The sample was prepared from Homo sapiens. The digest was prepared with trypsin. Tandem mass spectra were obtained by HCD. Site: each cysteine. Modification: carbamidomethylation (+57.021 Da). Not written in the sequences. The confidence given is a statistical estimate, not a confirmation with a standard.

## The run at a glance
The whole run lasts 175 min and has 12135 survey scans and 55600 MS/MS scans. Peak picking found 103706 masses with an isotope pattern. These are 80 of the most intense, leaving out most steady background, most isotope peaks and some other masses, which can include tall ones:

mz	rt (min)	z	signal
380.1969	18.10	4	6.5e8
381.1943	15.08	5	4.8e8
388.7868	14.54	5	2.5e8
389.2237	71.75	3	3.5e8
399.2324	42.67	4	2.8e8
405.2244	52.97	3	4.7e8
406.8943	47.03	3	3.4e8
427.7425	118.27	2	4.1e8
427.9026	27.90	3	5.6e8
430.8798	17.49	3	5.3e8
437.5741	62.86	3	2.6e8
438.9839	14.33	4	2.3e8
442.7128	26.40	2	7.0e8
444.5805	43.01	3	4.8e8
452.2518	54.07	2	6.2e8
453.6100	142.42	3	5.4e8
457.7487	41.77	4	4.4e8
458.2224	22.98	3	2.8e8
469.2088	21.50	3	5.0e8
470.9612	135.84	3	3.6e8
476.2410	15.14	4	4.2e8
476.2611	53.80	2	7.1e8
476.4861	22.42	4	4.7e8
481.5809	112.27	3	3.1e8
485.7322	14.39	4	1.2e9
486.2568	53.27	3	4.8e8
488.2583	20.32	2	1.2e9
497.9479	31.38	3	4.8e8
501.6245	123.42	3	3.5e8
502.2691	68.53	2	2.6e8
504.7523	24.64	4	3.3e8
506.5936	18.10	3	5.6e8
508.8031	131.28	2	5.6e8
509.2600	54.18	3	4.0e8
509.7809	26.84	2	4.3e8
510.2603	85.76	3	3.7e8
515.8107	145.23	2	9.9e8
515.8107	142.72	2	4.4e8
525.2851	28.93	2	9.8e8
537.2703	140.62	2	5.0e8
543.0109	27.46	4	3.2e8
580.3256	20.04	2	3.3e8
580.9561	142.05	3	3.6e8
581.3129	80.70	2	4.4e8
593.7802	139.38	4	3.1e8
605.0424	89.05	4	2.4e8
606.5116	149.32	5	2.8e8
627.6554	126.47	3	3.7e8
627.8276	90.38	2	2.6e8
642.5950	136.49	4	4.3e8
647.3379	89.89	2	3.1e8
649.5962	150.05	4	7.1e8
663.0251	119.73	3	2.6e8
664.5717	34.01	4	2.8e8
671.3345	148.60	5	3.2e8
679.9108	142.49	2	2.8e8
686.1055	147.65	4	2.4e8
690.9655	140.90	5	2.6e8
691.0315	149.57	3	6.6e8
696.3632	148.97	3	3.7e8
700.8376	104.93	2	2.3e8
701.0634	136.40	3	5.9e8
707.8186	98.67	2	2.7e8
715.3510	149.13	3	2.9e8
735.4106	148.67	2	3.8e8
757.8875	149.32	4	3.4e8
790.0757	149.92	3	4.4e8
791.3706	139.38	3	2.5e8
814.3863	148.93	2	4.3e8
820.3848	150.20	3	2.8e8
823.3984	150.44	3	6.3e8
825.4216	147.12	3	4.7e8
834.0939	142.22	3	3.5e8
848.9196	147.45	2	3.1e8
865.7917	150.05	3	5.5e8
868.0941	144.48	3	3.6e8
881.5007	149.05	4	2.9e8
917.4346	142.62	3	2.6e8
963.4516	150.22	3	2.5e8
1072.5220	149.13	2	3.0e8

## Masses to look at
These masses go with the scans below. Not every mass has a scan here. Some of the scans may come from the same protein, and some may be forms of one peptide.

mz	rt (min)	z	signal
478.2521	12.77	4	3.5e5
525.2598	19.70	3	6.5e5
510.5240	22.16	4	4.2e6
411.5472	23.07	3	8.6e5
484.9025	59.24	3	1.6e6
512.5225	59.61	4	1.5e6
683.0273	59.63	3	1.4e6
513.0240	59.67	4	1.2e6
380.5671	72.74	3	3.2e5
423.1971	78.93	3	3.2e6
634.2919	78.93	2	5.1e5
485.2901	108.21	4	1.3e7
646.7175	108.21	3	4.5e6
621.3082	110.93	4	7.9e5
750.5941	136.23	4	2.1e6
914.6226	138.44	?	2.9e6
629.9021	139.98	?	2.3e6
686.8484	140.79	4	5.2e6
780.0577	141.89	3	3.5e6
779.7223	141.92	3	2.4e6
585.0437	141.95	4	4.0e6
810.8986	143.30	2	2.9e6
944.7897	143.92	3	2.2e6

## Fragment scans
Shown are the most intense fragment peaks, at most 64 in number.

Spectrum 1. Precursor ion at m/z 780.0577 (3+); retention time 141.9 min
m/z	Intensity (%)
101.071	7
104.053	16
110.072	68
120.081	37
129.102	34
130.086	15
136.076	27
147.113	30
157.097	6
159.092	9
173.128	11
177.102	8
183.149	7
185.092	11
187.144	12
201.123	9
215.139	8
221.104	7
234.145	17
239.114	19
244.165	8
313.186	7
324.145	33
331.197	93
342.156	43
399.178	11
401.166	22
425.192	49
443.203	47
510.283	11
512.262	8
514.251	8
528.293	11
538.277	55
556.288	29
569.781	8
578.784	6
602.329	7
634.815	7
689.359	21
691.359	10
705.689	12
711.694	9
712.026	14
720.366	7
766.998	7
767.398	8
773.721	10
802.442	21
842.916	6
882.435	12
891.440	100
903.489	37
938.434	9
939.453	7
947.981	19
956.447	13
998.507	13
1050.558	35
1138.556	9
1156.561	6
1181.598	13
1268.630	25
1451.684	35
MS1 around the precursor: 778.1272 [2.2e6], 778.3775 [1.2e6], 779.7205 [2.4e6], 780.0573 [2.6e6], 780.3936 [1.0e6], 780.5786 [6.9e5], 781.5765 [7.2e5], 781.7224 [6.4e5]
Peaks accounted for: immonium M 104.053 | immonium H 110.072 | immonium F 120.081 | y1-H2O 129.102 | y1-NH3 130.086 | y1 147.113 | y3-H2O++ 157.097 | IS-CO internal 173.128 | a2 177.102 | PS internal 185.092 | TI-CO internal 187.144 | IS internal 201.123 | TI internal 215.139 | HT-H2O internal 221.104 | y2 234.145 | HT internal 239.114 | y3-H2O 313.186 | b3-H2O 324.145 | y3 331.197 | b3 342.156 | PSTD internal 401.166 | b4-H2O 425.192 | b4 443.203 | PSTDI internal 514.251 | a5 528.293 | b5-H2O 538.277 | b5 556.288 | b11-H2O++ 569.781 | b11++ 578.784 | y5 602.329 | y11++ 634.815 | y6 689.359 | y12++ 691.359 | y19+++ 711.694 | y19+++ 13C 712.026 | precursor-H2O+++ 773.721 | y7 802.442 | y15++ 842.916 | y16-H2O++ 882.435 | y16++ 891.440 | y8 903.489 | b9-H2O 938.434 | y17++ 947.981 | b9 956.447 | y18++ 998.507 | y9 1050.558 | b11-H2O 1138.556 | b11 1156.561 | y10 1181.598 | y11 1268.630
Proposed peptide: GFHTIPSTDISMFTLSRDPSK via the M+1 peak 99%

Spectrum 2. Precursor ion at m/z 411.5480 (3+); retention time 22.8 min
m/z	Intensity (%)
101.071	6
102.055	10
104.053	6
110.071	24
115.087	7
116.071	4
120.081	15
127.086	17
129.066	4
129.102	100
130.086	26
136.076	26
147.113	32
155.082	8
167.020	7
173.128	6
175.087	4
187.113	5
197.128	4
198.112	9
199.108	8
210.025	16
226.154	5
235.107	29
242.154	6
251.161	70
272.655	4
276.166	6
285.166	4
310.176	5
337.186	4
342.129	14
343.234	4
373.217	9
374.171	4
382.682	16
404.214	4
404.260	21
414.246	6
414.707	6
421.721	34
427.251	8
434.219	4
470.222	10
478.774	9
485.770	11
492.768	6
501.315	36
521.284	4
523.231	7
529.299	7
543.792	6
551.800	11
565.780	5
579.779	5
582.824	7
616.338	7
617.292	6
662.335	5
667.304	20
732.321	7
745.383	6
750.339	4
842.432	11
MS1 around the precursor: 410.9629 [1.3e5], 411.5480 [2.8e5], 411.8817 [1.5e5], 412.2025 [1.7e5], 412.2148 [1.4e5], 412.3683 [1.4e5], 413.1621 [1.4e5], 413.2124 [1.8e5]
Peaks accounted for: immonium E 102.055 | immonium F 120.081 | y1-H2O 129.102 | y1-NH3 130.086 | y1 147.113 | PT internal 199.108 | KP internal 226.154 | a2 235.107 | y4-H2O++ 242.154 | y4++ 251.161 | PED internal 342.129 | b3-NH3 374.171 | y3 404.260 | y7++ 421.721 | KPED internal 470.222 | y8++ 485.770 | y4 501.315 | y5 616.338 | b5 617.292 | b6 732.321 | y6 745.383 | y7 842.432
Proposed peptide: N[Deamidated]FKPEDPTRK 98%

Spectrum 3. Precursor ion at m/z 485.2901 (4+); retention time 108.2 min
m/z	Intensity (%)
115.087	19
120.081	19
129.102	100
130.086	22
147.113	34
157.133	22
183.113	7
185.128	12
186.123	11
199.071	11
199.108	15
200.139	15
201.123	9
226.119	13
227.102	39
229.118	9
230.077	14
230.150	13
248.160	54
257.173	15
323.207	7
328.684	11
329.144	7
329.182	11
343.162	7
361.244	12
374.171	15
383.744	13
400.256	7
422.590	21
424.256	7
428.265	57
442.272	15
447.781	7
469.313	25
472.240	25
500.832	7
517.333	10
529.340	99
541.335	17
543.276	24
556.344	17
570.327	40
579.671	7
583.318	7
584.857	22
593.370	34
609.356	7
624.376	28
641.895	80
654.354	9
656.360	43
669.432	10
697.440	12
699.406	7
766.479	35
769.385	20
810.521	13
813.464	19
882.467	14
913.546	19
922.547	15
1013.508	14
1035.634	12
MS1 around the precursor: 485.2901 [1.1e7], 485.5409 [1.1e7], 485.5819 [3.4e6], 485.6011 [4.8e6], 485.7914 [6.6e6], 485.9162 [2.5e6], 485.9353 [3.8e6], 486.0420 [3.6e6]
Peaks accounted for: y1-H2O 129.102 | y1-NH3 130.086 | y1 147.113 | a2 157.133 | b2 185.128 | AK internal 200.139 | PQ internal 226.119 | y2-H2O 230.150 | y2 248.160 | b6++ 328.684 | AKE internal 329.182 | y3 361.244 | b4-H2O 424.256 | y12+++ 428.265 | KEVD internal 472.240 | y9++ 500.832 | y5 517.333 | y10++ 529.340 | b5 541.335 | y11-NH3++ 584.857 | y11++ 593.370 | y12++ 641.895 | b6 656.360 | y13++ 699.406 | y15++ 813.464
Proposed peptide: LAKEVDPQGLRTIGVITK 99%
Looks chimeric with: LDNVMLDAEGHIK, charge 3, m/z 485.58; its peaks: b2 229.118 | b3 343.162 | y5 583.318 | y6 654.354 | y7 769.385 | y8 882.467 | y9 1013.508

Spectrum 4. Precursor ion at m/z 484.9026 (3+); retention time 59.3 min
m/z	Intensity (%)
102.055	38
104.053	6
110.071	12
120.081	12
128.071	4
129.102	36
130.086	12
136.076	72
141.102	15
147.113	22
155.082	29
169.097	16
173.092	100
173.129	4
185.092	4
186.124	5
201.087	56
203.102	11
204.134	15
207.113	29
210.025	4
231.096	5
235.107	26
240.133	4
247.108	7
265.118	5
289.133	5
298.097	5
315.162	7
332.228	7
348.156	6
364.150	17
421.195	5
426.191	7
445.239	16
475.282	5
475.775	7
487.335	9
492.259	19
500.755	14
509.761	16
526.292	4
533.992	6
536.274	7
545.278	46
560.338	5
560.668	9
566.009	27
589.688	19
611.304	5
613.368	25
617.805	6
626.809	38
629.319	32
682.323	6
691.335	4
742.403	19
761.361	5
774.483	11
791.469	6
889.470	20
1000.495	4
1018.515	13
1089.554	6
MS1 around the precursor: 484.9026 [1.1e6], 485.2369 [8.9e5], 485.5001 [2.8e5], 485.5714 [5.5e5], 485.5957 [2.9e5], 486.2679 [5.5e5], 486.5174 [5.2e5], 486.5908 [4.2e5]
Peaks accounted for: immonium E 102.055 | immonium H 110.071 | immonium F 120.081 | y1-H2O 129.102 | y1-NH3 130.086 | immonium Y 136.076 | y1 147.113 | a2 173.092 | y2-H2O 186.124 | b2 201.087 | y2 204.134 | YA-CO internal 207.113 | YA internal 235.107 | CK internal 289.133 | HC internal 298.097 | y5++ 315.162 | y3 332.228 | AEF internal 348.156 | b3 364.150 | HCK internal 426.191 | y7++ 445.239 | y4 492.259 | y8-H2O++ 500.755 | y8++ 509.761 | y9-H2O++ 536.274 | y9++ 545.278 | y10-H2O++ 617.805 | y10++ 626.809 | y5 629.319 | y11-H2O++ 682.323 | y11++ 691.335 | y6 742.403 | y7 889.470 | y8-H2O 1000.495 | y8 1018.515 | y9 1089.554
Proposed peptide: AEYAEFLHCKGK 99%

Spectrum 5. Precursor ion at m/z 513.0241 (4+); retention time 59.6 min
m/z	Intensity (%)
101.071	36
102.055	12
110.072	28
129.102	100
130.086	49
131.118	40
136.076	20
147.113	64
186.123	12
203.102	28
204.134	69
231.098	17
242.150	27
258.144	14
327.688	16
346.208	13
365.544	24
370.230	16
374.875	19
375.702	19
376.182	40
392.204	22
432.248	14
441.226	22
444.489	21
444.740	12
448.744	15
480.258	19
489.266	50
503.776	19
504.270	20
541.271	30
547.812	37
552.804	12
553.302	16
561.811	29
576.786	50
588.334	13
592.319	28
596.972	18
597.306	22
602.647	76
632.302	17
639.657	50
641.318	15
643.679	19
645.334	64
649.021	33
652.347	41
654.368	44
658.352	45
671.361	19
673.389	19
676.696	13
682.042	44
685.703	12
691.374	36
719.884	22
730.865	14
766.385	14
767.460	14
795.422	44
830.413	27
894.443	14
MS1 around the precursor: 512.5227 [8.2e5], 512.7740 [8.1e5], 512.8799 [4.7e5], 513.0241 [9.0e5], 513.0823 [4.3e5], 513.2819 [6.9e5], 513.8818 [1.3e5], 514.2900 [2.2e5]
Peaks accounted for: immonium Q 101.071 | immonium E 102.055 | y1-H2O 129.102 | y1-NH3 130.086 | immonium Y 136.076 | y1 147.113 | b2 242.150 | y2-NH3 258.144 | b6++ 327.688 | y3 346.208 | y7++ 441.226 | y9++ 541.271 | y10++ 576.786 | y16+++ 602.647 | y11-NH3++ 632.302 | y17+++ 645.334 | b6 654.368
Proposed peptide: LQARGQLQAAESRYEAQK via the M+2 peak 99%

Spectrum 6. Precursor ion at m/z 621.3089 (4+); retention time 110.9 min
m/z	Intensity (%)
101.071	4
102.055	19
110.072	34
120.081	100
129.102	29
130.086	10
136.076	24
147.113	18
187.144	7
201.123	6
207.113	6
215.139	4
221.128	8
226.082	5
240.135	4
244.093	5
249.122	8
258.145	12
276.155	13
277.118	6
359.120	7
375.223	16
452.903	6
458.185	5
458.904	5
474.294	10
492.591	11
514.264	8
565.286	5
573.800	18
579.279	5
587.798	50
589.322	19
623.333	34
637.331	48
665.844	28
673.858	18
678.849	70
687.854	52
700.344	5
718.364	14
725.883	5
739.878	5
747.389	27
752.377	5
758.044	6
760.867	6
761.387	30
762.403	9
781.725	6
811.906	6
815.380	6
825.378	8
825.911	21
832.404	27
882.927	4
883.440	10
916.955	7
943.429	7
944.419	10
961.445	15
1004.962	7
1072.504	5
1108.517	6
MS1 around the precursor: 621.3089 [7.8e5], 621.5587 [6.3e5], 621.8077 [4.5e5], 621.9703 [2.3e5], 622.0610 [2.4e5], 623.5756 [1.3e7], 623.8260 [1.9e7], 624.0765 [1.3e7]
Peaks accounted for: immonium E 102.055 | immonium H 110.072 | immonium F 120.081 | y1-H2O 129.102 | y1-NH3 130.086 | y1 147.113 | VT internal 201.123 | TF-CO internal 221.128 | EN-H2O internal 226.082 | EN internal 244.093 | TF internal 249.122 | y2-H2O 258.145 | y2 276.155 | FE internal 277.118 | NED internal 359.120 | y3 375.223 | NEDV internal 458.185 | b12+++ 458.904 | y4 474.294 | b9++ 514.264 | b10-NH3++ 579.279 | b10++ 587.798 | y5 589.322 | b11++ 637.331 | b12-H2O++ 678.849 | b12++ 687.854 | y6-H2O 700.344 | y6 718.364 | b13-H2O++ 752.377 | b13++ 761.387 | y7-NH3 815.380 | b14++ 825.911 | y7 832.404 | b15++ 882.927 | y8-H2O 943.429 | y8-NH3 944.419 | y8 961.445 | b17++ 1004.962 | y9 1108.517
Proposed peptide: TTNRHRGFGFVTFENEDVVEK 99%

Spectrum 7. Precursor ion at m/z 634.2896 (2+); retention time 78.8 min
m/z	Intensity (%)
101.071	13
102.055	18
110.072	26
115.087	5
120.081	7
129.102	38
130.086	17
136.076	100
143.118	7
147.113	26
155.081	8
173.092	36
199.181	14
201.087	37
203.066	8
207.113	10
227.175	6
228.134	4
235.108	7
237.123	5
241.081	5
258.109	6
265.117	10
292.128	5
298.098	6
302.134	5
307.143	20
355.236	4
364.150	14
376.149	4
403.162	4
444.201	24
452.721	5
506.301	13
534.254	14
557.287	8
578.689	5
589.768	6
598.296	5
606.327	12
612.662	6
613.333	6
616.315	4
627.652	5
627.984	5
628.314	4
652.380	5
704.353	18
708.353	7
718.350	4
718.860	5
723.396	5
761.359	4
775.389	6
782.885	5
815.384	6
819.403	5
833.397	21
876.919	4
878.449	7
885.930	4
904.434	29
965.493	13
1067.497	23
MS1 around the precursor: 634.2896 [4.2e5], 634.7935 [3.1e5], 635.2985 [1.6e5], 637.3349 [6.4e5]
Against scan 4, the neutral mass is about 185.12 Da lighter. Recurring here: that scan's b2, b3 and y1. Shifted by that mass: that scan's y4 to 307.143 (y2 here), y5 to 444.201 (y3 here), y6 to 557.287 (y4 here), y7 to 704.353 (y5 here), y8 to 833.397 (y6 here).
Peaks accounted for: immonium E 102.055 | immonium H 110.072 | immonium F 120.081 | y1-H2O 129.102 | y1-NH3 130.086 | immonium Y 136.076 | y1 147.113 | a2 173.092 | b2 201.087 | YA-CO internal 207.113 | YA internal 235.108 | HC internal 298.098 | y2 307.143 | b3 364.150 | y3 444.201 | y7++ 452.721 | y8++ 534.254 | y4 557.287 | y9-H2O++ 589.768 | y5 704.353 | y6-H2O 815.384 | y6 833.397 | y7 904.434 | y8 1067.497
Proposed peptide: AEYAEFLHCK 99%

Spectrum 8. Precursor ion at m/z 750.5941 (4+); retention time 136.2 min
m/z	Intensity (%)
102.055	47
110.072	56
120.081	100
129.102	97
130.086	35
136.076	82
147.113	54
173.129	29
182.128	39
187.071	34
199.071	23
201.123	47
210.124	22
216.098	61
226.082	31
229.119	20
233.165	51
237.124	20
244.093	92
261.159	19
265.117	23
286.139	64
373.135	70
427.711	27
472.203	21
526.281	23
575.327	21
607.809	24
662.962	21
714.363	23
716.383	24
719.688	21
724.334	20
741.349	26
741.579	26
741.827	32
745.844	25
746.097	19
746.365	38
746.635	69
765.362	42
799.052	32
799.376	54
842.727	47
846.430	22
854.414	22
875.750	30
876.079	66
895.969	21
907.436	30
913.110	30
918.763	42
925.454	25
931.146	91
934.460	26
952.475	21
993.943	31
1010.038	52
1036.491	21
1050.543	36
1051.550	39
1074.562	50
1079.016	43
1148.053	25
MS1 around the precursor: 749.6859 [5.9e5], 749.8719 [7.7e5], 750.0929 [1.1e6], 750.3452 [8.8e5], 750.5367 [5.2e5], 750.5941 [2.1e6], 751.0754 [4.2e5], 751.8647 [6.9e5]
Peaks accounted for: immonium E 102.055 | immonium H 110.072 | immonium F 120.081 | y1-H2O 129.102 | y1-NH3 130.086 | y1 147.113 | a2 216.098 | b2-H2O 226.082 | b2 244.093 | b3 373.135 | b4 472.203 | precursor-NH3++++ 745.844 | precursor-NH3++++ 13C 746.097 | y19+++ 765.362 | y20+++ 799.052 | y21+++ 842.727 | y22+++ 875.750 | y22+++ 13C 876.079 | y23+++ 918.763 | y18++ 1079.016
Proposed peptide: NEEVMTHSGLWRTCCLEGAFRGVCK via the M+2 peak 90%

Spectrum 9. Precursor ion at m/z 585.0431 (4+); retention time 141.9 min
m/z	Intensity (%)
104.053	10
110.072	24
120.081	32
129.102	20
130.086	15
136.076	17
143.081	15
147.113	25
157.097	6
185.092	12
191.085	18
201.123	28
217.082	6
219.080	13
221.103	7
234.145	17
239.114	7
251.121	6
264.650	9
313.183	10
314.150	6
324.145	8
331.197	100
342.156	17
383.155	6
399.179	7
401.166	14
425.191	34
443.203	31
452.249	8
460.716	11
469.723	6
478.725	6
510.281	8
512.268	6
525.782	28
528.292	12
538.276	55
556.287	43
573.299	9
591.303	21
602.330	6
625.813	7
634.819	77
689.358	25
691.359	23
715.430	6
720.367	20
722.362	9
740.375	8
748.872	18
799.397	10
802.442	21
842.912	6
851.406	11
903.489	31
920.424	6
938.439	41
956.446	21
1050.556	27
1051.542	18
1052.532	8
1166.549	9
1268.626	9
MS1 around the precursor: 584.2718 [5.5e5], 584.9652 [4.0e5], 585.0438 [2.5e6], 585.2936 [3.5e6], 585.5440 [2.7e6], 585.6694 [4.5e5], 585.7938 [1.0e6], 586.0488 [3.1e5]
Peaks accounted for: immonium M 104.053 | immonium H 110.072 | immonium F 120.081 | y1-H2O 129.102 | y1-NH3 130.086 | y1 147.113 | y3-H2O++ 157.097 | PS internal 185.092 | SM-CO internal 191.085 | IS internal 201.123 | TD internal 217.082 | SM internal 219.080 | HT-H2O internal 221.103 | y2 234.145 | HT internal 239.114 | b3-H2O 324.145 | y3 331.197 | b3 342.156 | PSTD internal 401.166 | b4-H2O 425.191 | b4 443.203 | y8++ 452.249 | b9-H2O++ 469.723 | b9++ 478.725 | y9++ 525.782 | a5 528.292 | b5-H2O 538.276 | b5 556.287 | y10++ 591.303 | y5 602.330 | y11-H2O++ 625.813 | y11++ 634.819 | y6 689.358 | y12++ 691.359 | b7-H2O 722.362 | b7 740.375 | y13++ 748.872 | y14++ 799.397 | y7 802.442 | y15++ 842.912 | y8 903.489 | b9-H2O 938.439 | b9 956.446 | y9 1050.556 | y11 1268.626
Proposed peptide: GFHTIPSTDISMFTLSRDPSK 99%

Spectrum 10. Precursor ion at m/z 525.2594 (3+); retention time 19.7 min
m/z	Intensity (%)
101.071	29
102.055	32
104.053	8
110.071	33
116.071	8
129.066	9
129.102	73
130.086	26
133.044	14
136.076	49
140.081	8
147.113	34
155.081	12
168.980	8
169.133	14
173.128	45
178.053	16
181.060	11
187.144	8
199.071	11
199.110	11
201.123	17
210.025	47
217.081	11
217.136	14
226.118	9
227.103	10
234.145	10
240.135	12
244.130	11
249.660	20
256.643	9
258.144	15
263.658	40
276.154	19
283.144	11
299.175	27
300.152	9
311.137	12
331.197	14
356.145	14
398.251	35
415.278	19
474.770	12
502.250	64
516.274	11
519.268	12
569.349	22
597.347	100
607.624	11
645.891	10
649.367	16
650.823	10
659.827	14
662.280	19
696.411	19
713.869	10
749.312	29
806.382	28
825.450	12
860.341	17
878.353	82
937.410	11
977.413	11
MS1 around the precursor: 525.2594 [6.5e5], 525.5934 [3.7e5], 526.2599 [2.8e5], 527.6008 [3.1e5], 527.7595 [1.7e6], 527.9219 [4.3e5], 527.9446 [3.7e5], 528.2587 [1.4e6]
Peaks accounted for: immonium Q 101.071 | immonium E 102.055 | y1-H2O 129.102 | y1-NH3 130.086 | immonium C(cam) 133.044 | y1 147.113 | ES-H2O internal 199.071 | ES internal 217.081 | PE internal 227.103 | y2-H2O 258.144 | b4++ 263.658 | y2 276.154 | b5++ 299.175 | AVE internal 300.152 | PEE internal 356.145 | b3 398.251 | y4 502.250 | a5 569.349 | b5 597.347 | y5 662.280 | b6 696.411 | y6 749.312 | b7 825.450 | y7-H2O 860.341 | y7 878.353 | y8 977.413
Proposed peptide: RIQQAVESCPEEK 99%

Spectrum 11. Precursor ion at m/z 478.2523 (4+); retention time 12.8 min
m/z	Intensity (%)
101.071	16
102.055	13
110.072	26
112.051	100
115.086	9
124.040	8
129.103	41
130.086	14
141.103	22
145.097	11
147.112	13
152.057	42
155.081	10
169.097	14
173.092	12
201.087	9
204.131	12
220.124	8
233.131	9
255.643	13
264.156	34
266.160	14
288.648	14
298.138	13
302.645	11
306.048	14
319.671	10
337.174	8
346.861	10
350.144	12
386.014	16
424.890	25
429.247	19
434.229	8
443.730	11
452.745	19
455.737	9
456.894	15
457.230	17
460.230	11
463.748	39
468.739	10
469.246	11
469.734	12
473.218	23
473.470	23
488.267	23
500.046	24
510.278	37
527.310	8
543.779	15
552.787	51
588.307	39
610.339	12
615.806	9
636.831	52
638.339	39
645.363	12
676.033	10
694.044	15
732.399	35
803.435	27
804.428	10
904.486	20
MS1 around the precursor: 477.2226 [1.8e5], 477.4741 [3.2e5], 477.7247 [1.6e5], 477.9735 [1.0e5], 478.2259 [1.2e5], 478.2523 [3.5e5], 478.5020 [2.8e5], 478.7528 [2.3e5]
Peaks accounted for: immonium Q 101.071 | immonium E 102.055 | y1-H2O 129.103 | y1-NH3 130.086 | a2 141.103 | y1 147.112 | b2 169.097 | b5++ 255.643 | PAE internal 298.138 | b6++ 319.671 | y13+++ 424.890 | y9++ 452.745 | y10++ 488.267 | b5 510.278 | y11-H2O++ 543.779 | y11++ 552.787 | y12++ 588.307 | a6 610.339 | y13++ 636.831 | b6 638.339 | y6 645.363 | y7 732.399 | y8 803.435 | y9 904.486
Proposed peptide: APRGQQPAEATASTSRGPK 99%

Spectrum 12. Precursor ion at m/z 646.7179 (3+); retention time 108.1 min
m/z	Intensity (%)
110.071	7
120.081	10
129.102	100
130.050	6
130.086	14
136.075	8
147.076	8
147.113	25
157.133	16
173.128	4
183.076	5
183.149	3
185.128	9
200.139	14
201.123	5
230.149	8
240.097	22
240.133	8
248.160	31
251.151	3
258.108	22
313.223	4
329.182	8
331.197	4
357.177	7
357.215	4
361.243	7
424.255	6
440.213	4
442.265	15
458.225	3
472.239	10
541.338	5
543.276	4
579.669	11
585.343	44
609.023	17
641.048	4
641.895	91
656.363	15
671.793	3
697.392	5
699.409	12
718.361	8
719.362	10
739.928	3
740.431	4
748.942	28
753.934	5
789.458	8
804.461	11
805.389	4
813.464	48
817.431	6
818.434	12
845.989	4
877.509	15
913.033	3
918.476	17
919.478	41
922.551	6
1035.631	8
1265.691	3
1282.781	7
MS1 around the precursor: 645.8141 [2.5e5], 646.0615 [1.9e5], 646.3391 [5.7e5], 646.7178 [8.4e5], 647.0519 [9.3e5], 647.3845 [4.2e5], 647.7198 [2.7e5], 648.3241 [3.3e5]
The same neutral mass as scan 3, at another charge and at about the same time. Recurring here: scan 3's b5, b6, y1, y2, y3, y12++, y13++ and y15++.
Peaks accounted for: y1-H2O 129.102 | y1-NH3 130.086 | y1 147.113 | a2 157.133 | b2 185.128 | AK internal 200.139 | y2-H2O 230.149 | y2 248.160 | b3 313.223 | AKE internal 329.182 | KEV internal 357.215 | y3 361.243 | b4-H2O 424.255 | VDPQ internal 440.213 | b4 442.265 | KEVD internal 472.239 | b5 541.338 | y16+++ 585.343 | y17+++ 609.023 | precursor-NH3+++ 641.048 | y12++ 641.895 | b6 656.363 | y13++ 699.409 | y14-NH3++ 740.431 | y14++ 748.942 | b15++ 789.458 | y15-H2O++ 804.461 | y15++ 813.464 | b16++ 845.989 | y16++ 877.509 | y17++ 913.033 | y12 1282.781
Proposed peptide: LAKEVDPQGLRTIGVITK 99%

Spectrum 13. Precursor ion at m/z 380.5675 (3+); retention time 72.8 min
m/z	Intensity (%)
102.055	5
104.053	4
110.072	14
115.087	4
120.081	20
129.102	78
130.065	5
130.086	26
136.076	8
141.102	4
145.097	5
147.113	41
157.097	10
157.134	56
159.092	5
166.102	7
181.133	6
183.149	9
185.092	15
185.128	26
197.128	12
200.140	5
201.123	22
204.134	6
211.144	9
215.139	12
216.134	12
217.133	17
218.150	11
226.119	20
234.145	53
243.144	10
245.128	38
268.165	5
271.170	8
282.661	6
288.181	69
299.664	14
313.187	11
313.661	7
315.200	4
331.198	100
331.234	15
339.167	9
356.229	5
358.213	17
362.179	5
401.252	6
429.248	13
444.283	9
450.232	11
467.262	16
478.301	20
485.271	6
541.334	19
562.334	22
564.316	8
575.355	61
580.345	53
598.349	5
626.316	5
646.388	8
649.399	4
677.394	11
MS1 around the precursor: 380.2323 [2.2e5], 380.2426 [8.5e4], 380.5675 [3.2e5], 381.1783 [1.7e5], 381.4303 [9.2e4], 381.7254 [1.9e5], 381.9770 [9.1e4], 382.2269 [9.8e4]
Peaks accounted for: a1 102.055 | y1-H2O 129.102 | y1-NH3 130.086 | y1 147.113 | y3-H2O++ 157.097 | y3++ 166.102 | a2 215.139 | y2-H2O 216.134 | y2 234.145 | y5++ 271.170 | y3-H2O 313.187 | y3 331.198 | b3-H2O 339.167 | LNK internal 356.229 | y4 444.283 | b4-H2O 467.262 | b4 485.271 | y5 541.334 | b5-H2O 580.345 | b5 598.349 | b6-H2O 677.394
Proposed peptide: ELNKLPLPSK via the M+1 peak 99%

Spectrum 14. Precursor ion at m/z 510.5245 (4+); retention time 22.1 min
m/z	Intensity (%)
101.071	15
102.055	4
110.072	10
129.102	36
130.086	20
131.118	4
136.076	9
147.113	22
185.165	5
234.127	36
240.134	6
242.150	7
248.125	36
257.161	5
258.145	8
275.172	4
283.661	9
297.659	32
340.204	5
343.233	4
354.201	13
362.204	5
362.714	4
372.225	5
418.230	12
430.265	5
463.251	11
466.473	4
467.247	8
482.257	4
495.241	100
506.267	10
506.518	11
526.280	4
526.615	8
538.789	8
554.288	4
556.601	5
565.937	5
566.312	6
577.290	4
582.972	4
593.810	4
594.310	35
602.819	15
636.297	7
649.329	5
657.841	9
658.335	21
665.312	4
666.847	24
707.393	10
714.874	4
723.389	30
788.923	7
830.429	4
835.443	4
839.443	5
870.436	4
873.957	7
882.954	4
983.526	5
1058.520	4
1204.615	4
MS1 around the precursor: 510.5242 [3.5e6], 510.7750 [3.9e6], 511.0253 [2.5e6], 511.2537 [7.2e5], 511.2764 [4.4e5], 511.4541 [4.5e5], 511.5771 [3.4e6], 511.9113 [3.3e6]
Peaks accounted for: immonium Q 101.071 | immonium H 110.072 | y1-H2O 129.102 | y1-NH3 130.086 | y1 147.113 | LQ internal 242.150 | b4++ 248.125 | y2-H2O 257.161 | y2-NH3 258.145 | y2 275.172 | b5++ 297.659 | b6++ 354.201 | y3 362.204 | b7++ 418.230 | y4 463.251 | a4 467.247 | b8++ 482.257 | b4 495.241 | precursor-NH3++++ 506.267 | precursor-NH3++++ 13C 506.518 | b13+++ 526.280 | b13+++ 13C 526.615 | y9++ 538.789 | a5 566.312 | y10-H2O++ 593.810 | b5 594.310 | y10++ 602.819 | y11-H2O++ 657.841 | y11-NH3++ 658.335 | y11++ 666.847 | b6 707.393 | y12-NH3++ 714.874 | y12++ 723.389 | b13++ 788.923 | y7-NH3 830.429 | b14++ 839.443 | b15-H2O++ 873.957 | b15++ 882.954
Proposed peptide: NRSHVLQQTQRLDTSQK 99%

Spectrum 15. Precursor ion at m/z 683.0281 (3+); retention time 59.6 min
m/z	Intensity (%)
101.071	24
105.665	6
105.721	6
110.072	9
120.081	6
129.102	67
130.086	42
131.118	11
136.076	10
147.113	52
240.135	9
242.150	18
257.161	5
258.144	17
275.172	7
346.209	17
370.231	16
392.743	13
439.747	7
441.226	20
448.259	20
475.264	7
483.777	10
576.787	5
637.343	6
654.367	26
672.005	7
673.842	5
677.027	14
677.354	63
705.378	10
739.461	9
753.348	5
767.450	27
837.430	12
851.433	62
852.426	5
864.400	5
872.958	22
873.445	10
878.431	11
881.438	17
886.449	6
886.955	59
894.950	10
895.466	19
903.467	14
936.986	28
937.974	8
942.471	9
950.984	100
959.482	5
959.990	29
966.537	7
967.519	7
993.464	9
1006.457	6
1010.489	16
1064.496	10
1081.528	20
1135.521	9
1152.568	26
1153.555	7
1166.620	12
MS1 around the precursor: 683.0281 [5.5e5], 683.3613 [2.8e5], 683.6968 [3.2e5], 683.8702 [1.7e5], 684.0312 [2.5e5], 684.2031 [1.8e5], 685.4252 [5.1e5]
Peaks accounted for: immonium Q 101.071 | y1-H2O 129.102 | y1-NH3 130.086 | immonium Y 136.076 | y1 147.113 | b2 242.150 | y2-H2O 257.161 | y2-NH3 258.144 | y2 275.172 | y3 346.209 | b8-NH3++ 439.747 | y7++ 441.226 | b8++ 448.259 | b9-NH3++ 475.264 | b9++ 483.777 | y10++ 576.787 | b6-NH3 637.343 | b6 654.367 | precursor-H2O+++ 677.027 | precursor-NH3+++ 677.354 | b13++ 705.378 | a7 739.461 | b7 767.450 | b15++ 851.433 | b16-NH3++ 878.431 | y7 881.438 | b16++ 886.955 | y16-NH3++ 894.950 | y16++ 903.467 | b17-NH3++ 942.471 | b17++ 950.984 | b9 966.537 | y8-NH3 993.464 | y8 1010.489 | y9-NH3 1064.496 | y9 1081.528 | y10 1152.568 | b11 1166.620
Proposed peptide: LQARGQLQAAESRYEAQK 99%

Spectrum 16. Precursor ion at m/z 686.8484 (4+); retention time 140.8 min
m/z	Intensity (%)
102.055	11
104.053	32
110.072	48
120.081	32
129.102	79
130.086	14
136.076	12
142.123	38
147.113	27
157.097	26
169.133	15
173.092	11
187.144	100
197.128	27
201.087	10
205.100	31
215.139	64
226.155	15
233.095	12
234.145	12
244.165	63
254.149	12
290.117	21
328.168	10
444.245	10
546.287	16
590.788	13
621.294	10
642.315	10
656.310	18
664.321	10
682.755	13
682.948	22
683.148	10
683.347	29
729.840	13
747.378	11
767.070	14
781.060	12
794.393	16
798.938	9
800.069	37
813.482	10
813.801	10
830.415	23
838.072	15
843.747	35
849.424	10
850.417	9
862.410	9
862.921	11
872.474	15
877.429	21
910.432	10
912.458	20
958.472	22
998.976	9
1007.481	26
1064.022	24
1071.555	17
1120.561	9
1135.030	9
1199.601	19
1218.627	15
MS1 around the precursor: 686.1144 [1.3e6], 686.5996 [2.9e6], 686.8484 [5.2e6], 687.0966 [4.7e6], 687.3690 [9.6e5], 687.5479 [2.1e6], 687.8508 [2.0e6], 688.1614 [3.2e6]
Peaks accounted for: immonium M 104.053 | immonium H 110.072 | immonium F 120.081 | y1-H2O 129.102 | y1-NH3 130.086 | y1 147.113 | a2 187.144 | b2-H2O 197.128 | TM-CO internal 205.100 | b2 215.139 | y2-H2O 226.155 | TM internal 233.095 | y2 244.165 | TMG internal 290.117 | b3-H2O 328.168 | y5 546.287 | y6 683.347 | y19+++ 747.378 | y20+++ 781.060 | y21+++ 800.069 | y7 830.415 | y22+++ 843.747 | y14++ 849.424 | y23+++ 877.429 | y8 958.472 | y17++ 1007.481 | y18++ 1064.022 | y9 1071.555 | y19++ 1120.561 | y21++ 1199.601 | y10 1218.627
Proposed peptide: ITMGTLLNSDRDHAFLQFHNSTPK via the M+1 peak 99%

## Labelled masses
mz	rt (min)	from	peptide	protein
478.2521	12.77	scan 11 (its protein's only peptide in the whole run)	APRGQQPAEATASTSRGPK	PNMA8A (rests on one peptide)
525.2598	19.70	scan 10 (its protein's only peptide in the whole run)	RIQQAVESCPEEK	ARHGEF28 (rests on one peptide)
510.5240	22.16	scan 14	NRSHVLQQTQRLDTSQK	TSC1
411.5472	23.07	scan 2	N[Deamidated]FKPEDPTRK	DNM3
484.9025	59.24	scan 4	AEYAEFLHCKGK	DNM3
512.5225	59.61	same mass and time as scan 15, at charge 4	LQARGQLQAAESRYEAQK	TSC1
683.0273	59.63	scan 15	LQARGQLQAAESRYEAQK	TSC1
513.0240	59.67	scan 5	LQARGQLQAAESRYEAQK via the M+2 peak	TSC1
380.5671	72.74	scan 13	ELNKLPLPSK via the M+1 peak	TSC1
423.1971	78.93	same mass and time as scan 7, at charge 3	AEYAEFLHCK	DNM3
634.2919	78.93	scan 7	AEYAEFLHCK	DNM3
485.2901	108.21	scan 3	LAKEVDPQGLRTIGVITK	DNM3 (or a close relative)
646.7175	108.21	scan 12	LAKEVDPQGLRTIGVITK	DNM3 (or a close relative)
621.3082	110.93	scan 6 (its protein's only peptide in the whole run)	TTNRHRGFGFVTFENEDVVEK	MSI2 (rests on one peptide)
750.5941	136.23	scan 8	NEEVMTHSGLWRTCCLEGAFRGVCK via the M+2 peak	CACNG3
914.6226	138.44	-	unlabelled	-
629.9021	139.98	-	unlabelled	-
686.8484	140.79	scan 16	ITMGTLLNSDRDHAFLQFHNSTPK via the M+1 peak	CACNG3
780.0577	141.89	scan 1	GFHTIPSTDISMFTLSRDPSK via the M+1 peak	CACNG3
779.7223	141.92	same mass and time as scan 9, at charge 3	GFHTIPSTDISMFTLSRDPSK	CACNG3
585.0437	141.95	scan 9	GFHTIPSTDISMFTLSRDPSK	CACNG3
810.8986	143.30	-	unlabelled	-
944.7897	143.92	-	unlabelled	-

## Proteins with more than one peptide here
- Scans 1, 8, 9 and 16: 3 peptides of Voltage-dependent calcium channel gamma-3 subunit (CACNG3, O60359). These scans cover residues 54-78 and 253-297 of its 315 residues.
- Scans 2, 3, 4, 7 and 12: 4 peptides of Dynamin-3 (DNM3, Q9UQ16). These scans cover residues 78-89, 189-206 and 316-325 of its 869 residues. 1 of the peptides could also come from a close relative.
- Scans 5, 13, 14 and 15: 3 peptides of Hamartin (TSC1, Q92574). These scans cover residues 663-672, 891-907 and 935-952 of its 1164 residues.